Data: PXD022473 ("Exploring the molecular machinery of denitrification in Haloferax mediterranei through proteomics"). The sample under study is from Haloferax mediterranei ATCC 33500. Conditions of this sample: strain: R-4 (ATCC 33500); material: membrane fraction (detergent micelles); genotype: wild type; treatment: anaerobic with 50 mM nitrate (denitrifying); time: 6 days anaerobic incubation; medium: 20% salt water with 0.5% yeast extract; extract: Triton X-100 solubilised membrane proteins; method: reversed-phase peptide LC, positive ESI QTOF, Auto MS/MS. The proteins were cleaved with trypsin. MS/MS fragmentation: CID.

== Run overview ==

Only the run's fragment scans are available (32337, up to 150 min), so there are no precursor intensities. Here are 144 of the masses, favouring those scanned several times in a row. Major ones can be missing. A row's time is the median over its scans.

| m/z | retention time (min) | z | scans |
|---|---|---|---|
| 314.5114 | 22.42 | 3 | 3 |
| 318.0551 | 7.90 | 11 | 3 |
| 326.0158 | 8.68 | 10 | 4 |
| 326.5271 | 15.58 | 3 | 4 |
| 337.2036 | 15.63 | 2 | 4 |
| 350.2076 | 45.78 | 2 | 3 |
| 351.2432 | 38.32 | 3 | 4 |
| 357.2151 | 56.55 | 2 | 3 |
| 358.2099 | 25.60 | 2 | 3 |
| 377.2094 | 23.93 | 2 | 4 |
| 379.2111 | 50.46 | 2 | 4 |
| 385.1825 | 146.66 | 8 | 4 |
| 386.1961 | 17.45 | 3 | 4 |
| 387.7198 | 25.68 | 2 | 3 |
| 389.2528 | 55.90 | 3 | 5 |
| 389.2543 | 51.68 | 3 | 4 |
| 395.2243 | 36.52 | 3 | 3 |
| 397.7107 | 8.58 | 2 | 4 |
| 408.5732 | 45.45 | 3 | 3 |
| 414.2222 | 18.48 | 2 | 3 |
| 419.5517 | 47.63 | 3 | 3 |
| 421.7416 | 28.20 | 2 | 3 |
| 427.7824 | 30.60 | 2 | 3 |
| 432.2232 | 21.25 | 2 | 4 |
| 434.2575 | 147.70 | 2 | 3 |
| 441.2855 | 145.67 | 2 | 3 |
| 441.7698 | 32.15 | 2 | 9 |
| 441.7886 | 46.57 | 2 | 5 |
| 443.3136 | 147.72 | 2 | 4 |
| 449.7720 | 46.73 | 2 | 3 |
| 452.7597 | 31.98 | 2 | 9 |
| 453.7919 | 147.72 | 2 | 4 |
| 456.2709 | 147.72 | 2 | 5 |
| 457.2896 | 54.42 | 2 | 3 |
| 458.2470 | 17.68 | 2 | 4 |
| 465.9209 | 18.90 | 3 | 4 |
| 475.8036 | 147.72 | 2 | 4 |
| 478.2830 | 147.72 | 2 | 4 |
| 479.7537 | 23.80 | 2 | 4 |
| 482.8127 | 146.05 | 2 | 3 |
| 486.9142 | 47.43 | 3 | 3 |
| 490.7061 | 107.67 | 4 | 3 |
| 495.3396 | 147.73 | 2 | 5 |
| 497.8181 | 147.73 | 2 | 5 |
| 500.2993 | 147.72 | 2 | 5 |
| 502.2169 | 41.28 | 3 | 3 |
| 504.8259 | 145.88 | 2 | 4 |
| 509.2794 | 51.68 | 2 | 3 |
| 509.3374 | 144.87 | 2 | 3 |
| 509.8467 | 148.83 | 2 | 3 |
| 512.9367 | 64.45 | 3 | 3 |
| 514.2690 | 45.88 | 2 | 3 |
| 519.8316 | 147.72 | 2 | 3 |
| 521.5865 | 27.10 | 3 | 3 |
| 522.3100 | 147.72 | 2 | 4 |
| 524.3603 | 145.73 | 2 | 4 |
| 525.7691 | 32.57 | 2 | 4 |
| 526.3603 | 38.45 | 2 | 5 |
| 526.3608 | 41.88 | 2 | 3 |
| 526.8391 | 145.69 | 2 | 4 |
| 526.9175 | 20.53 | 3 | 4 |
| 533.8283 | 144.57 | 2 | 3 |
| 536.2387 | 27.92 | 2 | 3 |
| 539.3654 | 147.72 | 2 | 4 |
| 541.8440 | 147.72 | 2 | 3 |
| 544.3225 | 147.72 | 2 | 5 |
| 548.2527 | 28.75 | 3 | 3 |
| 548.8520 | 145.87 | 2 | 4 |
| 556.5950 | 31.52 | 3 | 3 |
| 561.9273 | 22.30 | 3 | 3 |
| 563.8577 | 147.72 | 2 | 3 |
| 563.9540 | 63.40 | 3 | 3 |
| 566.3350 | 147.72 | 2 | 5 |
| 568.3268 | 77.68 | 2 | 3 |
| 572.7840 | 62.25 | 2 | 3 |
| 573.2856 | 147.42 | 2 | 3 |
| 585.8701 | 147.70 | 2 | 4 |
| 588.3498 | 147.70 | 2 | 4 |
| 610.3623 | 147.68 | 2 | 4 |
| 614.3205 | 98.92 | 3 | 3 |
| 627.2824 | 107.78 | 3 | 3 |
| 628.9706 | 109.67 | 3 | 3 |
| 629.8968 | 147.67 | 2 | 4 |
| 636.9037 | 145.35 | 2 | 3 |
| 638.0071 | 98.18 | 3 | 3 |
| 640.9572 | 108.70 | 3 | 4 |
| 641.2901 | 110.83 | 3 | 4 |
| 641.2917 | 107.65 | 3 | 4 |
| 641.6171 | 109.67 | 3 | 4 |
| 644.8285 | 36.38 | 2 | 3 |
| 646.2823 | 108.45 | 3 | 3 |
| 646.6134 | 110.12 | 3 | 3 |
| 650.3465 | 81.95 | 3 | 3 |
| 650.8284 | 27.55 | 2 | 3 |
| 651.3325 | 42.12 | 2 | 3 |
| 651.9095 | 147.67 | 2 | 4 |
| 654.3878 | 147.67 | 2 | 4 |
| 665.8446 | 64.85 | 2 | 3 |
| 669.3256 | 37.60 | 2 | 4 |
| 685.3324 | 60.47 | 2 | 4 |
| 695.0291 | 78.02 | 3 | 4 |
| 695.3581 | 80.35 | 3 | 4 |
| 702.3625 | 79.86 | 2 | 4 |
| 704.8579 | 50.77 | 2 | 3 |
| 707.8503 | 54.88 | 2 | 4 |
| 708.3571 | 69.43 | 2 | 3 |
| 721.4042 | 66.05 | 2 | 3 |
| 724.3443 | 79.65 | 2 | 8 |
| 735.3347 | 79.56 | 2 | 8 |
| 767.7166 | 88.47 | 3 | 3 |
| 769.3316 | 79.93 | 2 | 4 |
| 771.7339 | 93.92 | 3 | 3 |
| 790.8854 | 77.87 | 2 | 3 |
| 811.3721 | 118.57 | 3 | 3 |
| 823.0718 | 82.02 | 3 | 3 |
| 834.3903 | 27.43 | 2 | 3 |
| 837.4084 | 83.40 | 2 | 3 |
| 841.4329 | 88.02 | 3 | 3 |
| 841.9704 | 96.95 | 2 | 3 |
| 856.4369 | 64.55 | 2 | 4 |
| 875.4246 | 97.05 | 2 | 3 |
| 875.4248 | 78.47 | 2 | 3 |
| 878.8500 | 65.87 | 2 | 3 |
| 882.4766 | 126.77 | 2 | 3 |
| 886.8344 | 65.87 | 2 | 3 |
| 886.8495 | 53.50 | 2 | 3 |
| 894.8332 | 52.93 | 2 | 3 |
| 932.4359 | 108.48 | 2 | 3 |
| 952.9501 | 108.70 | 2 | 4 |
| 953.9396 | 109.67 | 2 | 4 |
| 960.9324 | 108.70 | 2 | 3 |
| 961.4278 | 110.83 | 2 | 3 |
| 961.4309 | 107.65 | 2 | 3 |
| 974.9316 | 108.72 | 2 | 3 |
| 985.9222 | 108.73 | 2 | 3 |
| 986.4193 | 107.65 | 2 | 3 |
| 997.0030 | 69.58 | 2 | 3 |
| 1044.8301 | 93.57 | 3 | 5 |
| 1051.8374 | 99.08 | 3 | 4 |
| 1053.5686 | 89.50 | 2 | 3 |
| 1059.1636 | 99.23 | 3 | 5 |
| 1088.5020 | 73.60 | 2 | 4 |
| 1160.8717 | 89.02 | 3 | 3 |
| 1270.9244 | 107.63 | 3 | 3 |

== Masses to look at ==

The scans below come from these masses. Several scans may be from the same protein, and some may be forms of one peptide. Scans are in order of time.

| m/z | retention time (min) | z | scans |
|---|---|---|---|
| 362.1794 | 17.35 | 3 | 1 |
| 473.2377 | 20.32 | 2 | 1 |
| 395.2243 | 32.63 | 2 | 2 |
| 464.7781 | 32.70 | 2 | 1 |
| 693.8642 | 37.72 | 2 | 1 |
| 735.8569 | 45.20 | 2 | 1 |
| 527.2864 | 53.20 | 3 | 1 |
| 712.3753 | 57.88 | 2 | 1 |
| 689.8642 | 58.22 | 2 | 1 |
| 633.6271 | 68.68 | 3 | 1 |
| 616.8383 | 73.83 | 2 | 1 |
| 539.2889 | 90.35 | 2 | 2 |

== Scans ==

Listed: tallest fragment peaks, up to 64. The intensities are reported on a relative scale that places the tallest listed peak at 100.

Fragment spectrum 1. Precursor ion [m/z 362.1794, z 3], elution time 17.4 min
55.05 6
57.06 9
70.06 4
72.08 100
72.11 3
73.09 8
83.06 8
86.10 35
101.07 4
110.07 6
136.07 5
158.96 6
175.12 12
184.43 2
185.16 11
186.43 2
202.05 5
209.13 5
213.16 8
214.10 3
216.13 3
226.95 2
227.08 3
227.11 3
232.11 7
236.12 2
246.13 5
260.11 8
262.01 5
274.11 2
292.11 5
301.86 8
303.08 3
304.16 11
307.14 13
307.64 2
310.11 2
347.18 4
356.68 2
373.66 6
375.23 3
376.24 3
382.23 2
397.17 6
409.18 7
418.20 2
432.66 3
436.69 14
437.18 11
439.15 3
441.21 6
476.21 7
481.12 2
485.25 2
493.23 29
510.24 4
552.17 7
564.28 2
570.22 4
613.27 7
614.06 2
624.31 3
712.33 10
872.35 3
Marked peaks: 175.12 y1 +R | 304.16 y2 +E | 476.21 y4 +GD | 613.27 y5 +H | 307.14 y5++ | 712.33 y6 +V | 356.68 y6++ | 436.69 y7++ +C[Carbamidomethyl] | 493.23 y8++ +L | 185.16 a2 | 232.11 int C[Carbamidomethyl]V-CO | 260.11 int C[Carbamidomethyl]V | 397.17 int C[Carbamidomethyl]VH | 439.15 int HGDE | 72.08 imm(V) | 86.10 imm(L/I) | 110.07 imm(H) | 73.09 imm(V) iso1
Leading candidate: VLC[Carbamidomethyl]VHGDER 99%
From: Transcription termination factor FttA (epf2, I3R2V9)

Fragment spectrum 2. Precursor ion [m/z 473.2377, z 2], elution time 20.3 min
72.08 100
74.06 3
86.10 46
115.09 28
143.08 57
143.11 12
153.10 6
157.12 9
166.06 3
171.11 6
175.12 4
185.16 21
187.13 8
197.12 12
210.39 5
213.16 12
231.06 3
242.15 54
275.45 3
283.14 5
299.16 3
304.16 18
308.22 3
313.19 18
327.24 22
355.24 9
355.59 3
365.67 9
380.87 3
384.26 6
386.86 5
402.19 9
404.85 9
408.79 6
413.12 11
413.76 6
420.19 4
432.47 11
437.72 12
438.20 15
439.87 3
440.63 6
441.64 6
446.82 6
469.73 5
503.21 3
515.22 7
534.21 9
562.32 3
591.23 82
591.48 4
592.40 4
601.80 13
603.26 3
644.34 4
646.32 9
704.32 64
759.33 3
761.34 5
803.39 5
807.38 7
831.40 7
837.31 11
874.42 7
Marked peaks: 175.12 y1 +R | 304.16 y2 +E | 534.21 y4 +DD | 591.23 y5 +G | 704.32 y6 +L | 803.39 y7 +V | 402.19 y7++ | 874.42 y8 +A | 437.72 y8++ | 143.08 b2 +AA | 242.15 b3 +V | 355.24 b4 +L | 115.09 a2 | 185.16 int VL-CO | 213.16 int VL | 72.08 imm(V) | 86.10 imm(L/I)
Leading candidate: AAVLGDDER 99%
From: AP-endonuclease/AP-lyase / DNA-(Apurinic or apyrimidinic site) lyase (HFX_2720, I3R838)

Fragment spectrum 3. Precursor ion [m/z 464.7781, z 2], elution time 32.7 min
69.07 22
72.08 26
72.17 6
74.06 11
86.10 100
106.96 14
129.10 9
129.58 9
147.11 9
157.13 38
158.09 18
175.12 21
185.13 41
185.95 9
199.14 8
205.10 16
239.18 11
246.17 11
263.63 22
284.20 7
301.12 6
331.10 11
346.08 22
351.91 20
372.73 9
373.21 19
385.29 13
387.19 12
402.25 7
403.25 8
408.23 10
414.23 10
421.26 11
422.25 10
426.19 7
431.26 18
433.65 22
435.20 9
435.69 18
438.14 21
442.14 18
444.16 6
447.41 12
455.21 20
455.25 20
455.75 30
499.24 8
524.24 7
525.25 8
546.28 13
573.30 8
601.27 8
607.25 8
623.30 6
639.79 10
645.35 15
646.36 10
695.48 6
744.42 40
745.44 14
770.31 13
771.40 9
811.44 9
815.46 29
Marked peaks: 147.11 y1 +K | 431.26 y4 +QGV | 546.28 y5 +D | 645.35 y6 +V | 744.42 y7 +V | 815.46 y8 +A | 408.23 y8++ | 185.13 b2 +IA | 284.20 b3 +V | 414.23 y4-NH3 | 157.13 a2 | 72.08 imm(V) | 86.10 imm(L/I)
Leading candidate: IAVVDQGVK 99%
From: Halolysin (hly, I3R794)

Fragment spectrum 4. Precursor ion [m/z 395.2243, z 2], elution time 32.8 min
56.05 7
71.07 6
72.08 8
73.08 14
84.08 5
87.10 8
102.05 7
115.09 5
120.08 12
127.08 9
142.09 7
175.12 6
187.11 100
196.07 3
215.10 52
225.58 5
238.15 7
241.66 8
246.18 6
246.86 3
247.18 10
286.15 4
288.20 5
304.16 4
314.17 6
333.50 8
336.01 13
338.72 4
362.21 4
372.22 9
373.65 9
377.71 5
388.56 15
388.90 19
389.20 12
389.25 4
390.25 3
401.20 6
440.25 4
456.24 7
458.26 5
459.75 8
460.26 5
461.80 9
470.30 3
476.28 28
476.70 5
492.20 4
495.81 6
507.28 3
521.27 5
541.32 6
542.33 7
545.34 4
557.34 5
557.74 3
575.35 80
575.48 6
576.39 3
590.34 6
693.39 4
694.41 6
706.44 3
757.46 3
Marked peaks: 175.12 y1 +R | 288.20 y2 +L | 389.25 y3 +T | 476.28 y4 +S | 575.35 y5 +V | 215.10 b2 +DV | 314.17 b3 +V | 401.20 b4 +S | 372.22 y3-NH3 | 458.26 y4-H2O | 557.34 y5-H2O | 187.11 a2 | 72.08 imm(V)
Leading candidate: DVVSTLR 90%
From: AP-endonuclease/AP-lyase / DNA-(Apurinic or apyrimidinic site) lyase (HFX_2720, I3R838)

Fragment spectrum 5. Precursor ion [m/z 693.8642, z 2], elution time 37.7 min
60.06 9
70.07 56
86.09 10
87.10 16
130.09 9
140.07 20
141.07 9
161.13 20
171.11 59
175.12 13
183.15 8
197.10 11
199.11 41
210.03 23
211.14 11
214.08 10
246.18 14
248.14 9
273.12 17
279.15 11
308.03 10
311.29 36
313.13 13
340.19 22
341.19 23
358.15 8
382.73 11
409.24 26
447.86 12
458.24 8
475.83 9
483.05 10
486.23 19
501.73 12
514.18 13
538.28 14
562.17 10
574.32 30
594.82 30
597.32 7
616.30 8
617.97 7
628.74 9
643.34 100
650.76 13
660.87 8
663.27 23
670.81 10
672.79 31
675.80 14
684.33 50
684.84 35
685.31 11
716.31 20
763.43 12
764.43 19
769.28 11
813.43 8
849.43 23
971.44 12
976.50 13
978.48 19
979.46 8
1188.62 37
Marked peaks: 175.12 y1 +R | 574.32 y5 | 849.43 y8 +SST | 978.48 y9 +E | 1188.62 y11 +PI | 594.82 y11++ | 643.34 y12++ +P | 199.11 b2 +TP | 409.24 b4 +PI | 538.28 b5 +E | 458.24 y4-NH3 | 171.11 a2 | 684.84 parent-H2O++ | 340.19 int PIE | 70.07 imm(P) | 86.09 imm(L/I)
Leading candidate: TPPIESSTVSNVR 99%
From: Transcription termination factor FttA (epf2, I3R2V9)

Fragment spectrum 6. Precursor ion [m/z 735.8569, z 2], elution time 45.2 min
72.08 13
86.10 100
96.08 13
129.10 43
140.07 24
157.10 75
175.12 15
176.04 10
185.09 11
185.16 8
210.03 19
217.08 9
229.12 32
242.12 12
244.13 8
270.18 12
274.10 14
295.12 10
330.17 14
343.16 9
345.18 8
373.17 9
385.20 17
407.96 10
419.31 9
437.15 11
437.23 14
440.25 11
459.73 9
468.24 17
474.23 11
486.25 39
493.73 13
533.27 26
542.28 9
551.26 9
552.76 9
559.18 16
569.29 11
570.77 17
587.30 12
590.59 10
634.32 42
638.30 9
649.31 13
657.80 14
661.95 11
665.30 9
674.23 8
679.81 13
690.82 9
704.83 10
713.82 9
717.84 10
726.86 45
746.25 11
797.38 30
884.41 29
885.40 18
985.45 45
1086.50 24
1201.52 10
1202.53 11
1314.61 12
Marked peaks: 175.12 y1 +R | 533.27 y5 | 634.32 y6 +T | 797.38 y7 +Y | 884.41 y8 +S | 985.45 y9 +T | 1086.50 y10 +T | 1201.52 y11 +D | 1314.61 y12 +L | 657.80 y12++ | 157.10 b2 +GV | 270.18 b3 +L | 385.20 b4 +D | 486.25 b5 +T | 587.30 b6 +T | 649.31 y12-NH3++ | 468.24 b5-H2O | 569.29 b6-H2O | 129.10 a2 | 726.86 parent-H2O++ | 217.08 int DT | 229.12 int LD | 244.13 int TAA | 330.17 int LDT | 72.08 imm(V) | 86.10 imm(L/I) | 1202.53 y11 iso1
Leading candidate: GVLDTTSYTDTAAR 99%
From: AP-endonuclease/AP-lyase / DNA-(Apurinic or apyrimidinic site) lyase (HFX_2720, I3R838)

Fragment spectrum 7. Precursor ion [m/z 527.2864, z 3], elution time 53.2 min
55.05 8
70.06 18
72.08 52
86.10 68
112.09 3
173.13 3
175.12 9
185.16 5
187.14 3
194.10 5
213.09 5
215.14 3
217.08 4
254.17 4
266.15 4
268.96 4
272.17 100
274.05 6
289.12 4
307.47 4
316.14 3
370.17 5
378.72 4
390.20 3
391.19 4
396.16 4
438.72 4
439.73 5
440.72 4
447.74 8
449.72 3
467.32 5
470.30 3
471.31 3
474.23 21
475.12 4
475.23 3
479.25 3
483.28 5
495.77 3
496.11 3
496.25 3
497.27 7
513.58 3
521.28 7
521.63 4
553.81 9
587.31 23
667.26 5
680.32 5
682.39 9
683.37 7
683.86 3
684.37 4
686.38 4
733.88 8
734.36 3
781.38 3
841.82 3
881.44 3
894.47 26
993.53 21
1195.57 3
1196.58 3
Marked peaks: 175.12 y1 +R | 272.17 y2 +P | 194.10 y3++ +D | 474.23 y4 +S | 587.31 y5 +L | 686.38 y6 +V | 733.88 y13++ | 215.14 b2 +IT | 470.30 b4 +VR | 682.39 b6 +PD | 894.47 b8 +PD | 447.74 b8++ | 993.53 b9 +V | 497.27 b9++ | 553.81 b10++ +L | 370.17 y3-NH3 | 881.44 y8-NH3 | 440.72 y8-H2O++ | 187.14 a2 | 521.28 parent-H2O+++ | 213.09 int PD | 70.06 imm(P) | 72.08 imm(V) | 86.10 imm(L/I) | 112.09 imm(R-NH3)
Leading candidate: ITVRPDPDVLSDPR 99%
From: Transcription termination factor FttA (epf2, I3R2V9)

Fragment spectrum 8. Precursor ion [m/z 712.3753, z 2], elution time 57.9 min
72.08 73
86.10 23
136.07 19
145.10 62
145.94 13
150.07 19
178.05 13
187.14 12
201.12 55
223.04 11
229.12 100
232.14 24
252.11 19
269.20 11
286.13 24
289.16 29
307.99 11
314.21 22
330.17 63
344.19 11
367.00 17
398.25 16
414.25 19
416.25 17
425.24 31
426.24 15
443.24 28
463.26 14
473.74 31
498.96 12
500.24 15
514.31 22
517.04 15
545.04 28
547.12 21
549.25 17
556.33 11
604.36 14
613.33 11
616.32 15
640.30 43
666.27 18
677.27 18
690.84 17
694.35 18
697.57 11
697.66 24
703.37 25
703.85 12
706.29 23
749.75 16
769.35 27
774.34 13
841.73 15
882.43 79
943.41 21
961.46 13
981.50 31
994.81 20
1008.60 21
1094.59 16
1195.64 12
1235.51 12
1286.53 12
Marked peaks: 232.14 y2 +GR | 289.16 y3 +G | 640.30 y6 +STY | 769.35 y7 +E | 882.43 y8 +L | 981.50 y9 +V | 1094.59 y10 +L | 1195.64 y11 +T | 229.12 b2 +VE | 330.17 b3 +T | 425.24 b4-H2O | 201.12 a2 | 703.37 parent-H2O++ | 703.85 parent-NH3++ | 314.21 int TLV | 72.08 imm(V) | 86.10 imm(L/I) | 136.07 imm(Y)
Leading candidate: VETLVLESTYGGR 99%
From: Transcription termination factor FttA (epf2, I3R2V9)

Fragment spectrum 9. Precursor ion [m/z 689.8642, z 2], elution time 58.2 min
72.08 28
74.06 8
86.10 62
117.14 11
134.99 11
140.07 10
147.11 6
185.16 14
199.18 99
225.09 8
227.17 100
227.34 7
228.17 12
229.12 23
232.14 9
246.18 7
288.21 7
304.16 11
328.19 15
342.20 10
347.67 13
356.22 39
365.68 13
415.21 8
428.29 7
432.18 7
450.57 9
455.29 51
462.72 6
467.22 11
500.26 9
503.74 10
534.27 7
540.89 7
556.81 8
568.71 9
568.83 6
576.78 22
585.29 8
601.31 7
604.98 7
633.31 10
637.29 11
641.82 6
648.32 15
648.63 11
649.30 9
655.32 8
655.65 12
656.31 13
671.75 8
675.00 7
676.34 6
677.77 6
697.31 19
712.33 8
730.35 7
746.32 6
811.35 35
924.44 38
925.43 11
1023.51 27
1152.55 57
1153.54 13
Marked peaks: 467.22 y3 +YER | 697.31 y5 +ET | 811.35 y6 +N | 924.44 y7 +I | 462.72 y7++ | 1023.51 y8 +V | 1152.55 y9 +E | 576.78 y9++ | 633.31 y10++ +I | 227.17 b2 +LI | 356.22 b3 +E | 455.29 b4 +V | 503.74 y8-NH3++ | 199.18 a2 | 229.12 int EV | 72.08 imm(V) | 86.10 imm(L/I)
Leading candidate: LIEVINETYER 99%
From: Transcription termination factor FttA (epf2, I3R2V9)

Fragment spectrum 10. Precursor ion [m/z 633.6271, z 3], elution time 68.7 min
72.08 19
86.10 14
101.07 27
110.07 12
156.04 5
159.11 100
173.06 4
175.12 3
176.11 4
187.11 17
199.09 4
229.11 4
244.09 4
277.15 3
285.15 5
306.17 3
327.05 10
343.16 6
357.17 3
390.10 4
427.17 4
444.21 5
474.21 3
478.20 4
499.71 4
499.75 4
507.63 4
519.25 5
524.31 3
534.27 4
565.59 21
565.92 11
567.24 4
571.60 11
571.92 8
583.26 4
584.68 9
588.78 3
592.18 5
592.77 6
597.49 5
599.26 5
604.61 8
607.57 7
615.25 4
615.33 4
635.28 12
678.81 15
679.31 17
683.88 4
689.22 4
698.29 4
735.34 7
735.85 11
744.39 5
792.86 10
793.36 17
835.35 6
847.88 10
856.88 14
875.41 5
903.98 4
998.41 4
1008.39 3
Marked peaks: 175.12 y1 +R | 306.17 y2 +M | 583.26 y4 +YN | 698.29 y5 +D | 835.35 y6 +H | 998.41 y7 +Y | 499.71 y7++ | 635.28 y10++ +SAL | 678.81 y11++ +S | 735.34 y12++ +L | 792.86 y13++ +D | 856.88 y14++ +Q | 571.60 y14+++ | 604.61 y15+++ +V | 187.11 b2 +SV | 847.88 y14-H2O++ | 159.11 a2 | 244.09 int QD | 444.21 int QDLS | 72.08 imm(V) | 86.10 imm(L/I) | 110.07 imm(H) | 679.31 y11++ iso1 | 735.85 y12++ iso1 | 793.36 y13++ iso1
Leading candidate: SVQDLSSALYHDYNMR 99%
From: Transcription termination factor FttA (epf2, I3R2V9)

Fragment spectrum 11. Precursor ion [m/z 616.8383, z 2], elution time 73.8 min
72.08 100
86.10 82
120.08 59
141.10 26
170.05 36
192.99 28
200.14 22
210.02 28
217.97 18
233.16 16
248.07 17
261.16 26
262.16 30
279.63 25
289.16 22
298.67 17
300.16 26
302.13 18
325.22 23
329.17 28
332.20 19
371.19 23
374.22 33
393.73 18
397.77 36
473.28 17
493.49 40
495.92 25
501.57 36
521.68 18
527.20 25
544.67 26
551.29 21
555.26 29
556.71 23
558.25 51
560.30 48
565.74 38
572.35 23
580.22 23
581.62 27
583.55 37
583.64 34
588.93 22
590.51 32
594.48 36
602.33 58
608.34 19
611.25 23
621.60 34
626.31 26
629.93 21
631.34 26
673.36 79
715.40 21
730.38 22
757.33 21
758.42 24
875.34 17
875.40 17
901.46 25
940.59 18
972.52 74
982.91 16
Marked peaks: 374.22 y4 | 473.28 y5 +V | 602.33 y6 +E | 673.36 y7 +A | 393.73 y8++ +L | 901.46 y9 +D | 972.52 y10 +A | 261.16 b2 +LF | 332.20 b3 +A | 560.30 b5 +DL | 631.34 b6 +A | 551.29 y11-H2O++ | 233.16 a2 | 300.16 int ADL | 371.19 int ADLA | 72.08 imm(V) | 86.10 imm(L/I) | 120.08 imm(F)
Leading candidate: LFADLAEVAGAR 99%
From: Molybdopterin converting factor small subunit (C439_14954, M0ITN5)

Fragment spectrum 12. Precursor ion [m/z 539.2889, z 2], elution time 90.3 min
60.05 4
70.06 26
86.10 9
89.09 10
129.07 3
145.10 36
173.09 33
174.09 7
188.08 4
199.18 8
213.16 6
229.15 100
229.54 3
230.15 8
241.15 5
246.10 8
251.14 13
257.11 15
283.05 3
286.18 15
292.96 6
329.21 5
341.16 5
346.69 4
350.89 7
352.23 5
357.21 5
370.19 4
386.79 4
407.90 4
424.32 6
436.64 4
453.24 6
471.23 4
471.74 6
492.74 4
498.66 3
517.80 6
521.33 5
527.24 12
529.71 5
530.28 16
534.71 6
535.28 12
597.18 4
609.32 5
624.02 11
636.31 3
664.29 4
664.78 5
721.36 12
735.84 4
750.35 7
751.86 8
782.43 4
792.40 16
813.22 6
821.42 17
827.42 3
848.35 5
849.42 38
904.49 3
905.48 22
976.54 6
Marked peaks: 721.36 y6 | 792.40 y7 +A | 905.48 y8 +L | 453.24 y8++ | 976.54 y9 +A | 173.09 b2 +TA | 286.18 b3 +L | 357.21 b4 +A | 145.10 a2 | 329.21 a4 | 530.28 parent-H2O++ | 86.10 imm(L/I)
Leading candidate: TALAFDRAGR 35%; or TLAAFDRAGR 35%
The peaks leave doubt about the order of one residue pair.

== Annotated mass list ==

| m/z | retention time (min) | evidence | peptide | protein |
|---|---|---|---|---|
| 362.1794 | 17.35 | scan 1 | VLC[Carbamidomethyl]VHGDER | epf2 |
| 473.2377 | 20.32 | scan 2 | AAVLGDDER | AP-endonuclease/AP-lyase / DNA-(Apurinic or apyrimidinic site) lyase (I3R838) |
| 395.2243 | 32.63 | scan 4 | DVVSTLR | AP-endonuclease/AP-lyase / DNA-(Apurinic or apyrimidinic site) lyase (I3R838) |
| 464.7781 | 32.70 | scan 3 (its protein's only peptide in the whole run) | IAVVDQGVK | hly (rests on one peptide) |
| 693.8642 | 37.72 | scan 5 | TPPIESSTVSNVR | epf2 |
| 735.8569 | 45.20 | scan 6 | GVLDTTSYTDTAAR | AP-endonuclease/AP-lyase / DNA-(Apurinic or apyrimidinic site) lyase (I3R838) |
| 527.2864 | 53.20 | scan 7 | ITVRPDPDVLSDPR | epf2 |
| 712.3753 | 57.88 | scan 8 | VETLVLESTYGGR | epf2 |
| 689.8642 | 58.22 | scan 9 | LIEVINETYER | epf2 |
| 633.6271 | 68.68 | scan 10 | SVQDLSSALYHDYNMR | epf2 |
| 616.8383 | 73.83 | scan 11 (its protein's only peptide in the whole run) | LFADLAEVAGAR | Molybdopterin converting factor small subunit (M0ITN5) (rests on one peptide) |
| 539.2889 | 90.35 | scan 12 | TALAFDRAGR (only a guess) | - |

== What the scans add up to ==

- Scans 1, 5, 7, 8, 9 and 10: 6 peptides of Transcription termination factor FttA (epf2, I3R2V9). These scans cover residues 63-76, 138-150, 372-384, 398-408 and 603-627 of its 640 residues.
- Scans 2, 4 and 6: 3 peptides of AP-endonuclease/AP-lyase / DNA-(Apurinic or apyrimidinic site) lyase (HFX_2720, I3R838). These scans cover residues 46-54, 239-252 and 270-276 of its 322 residues.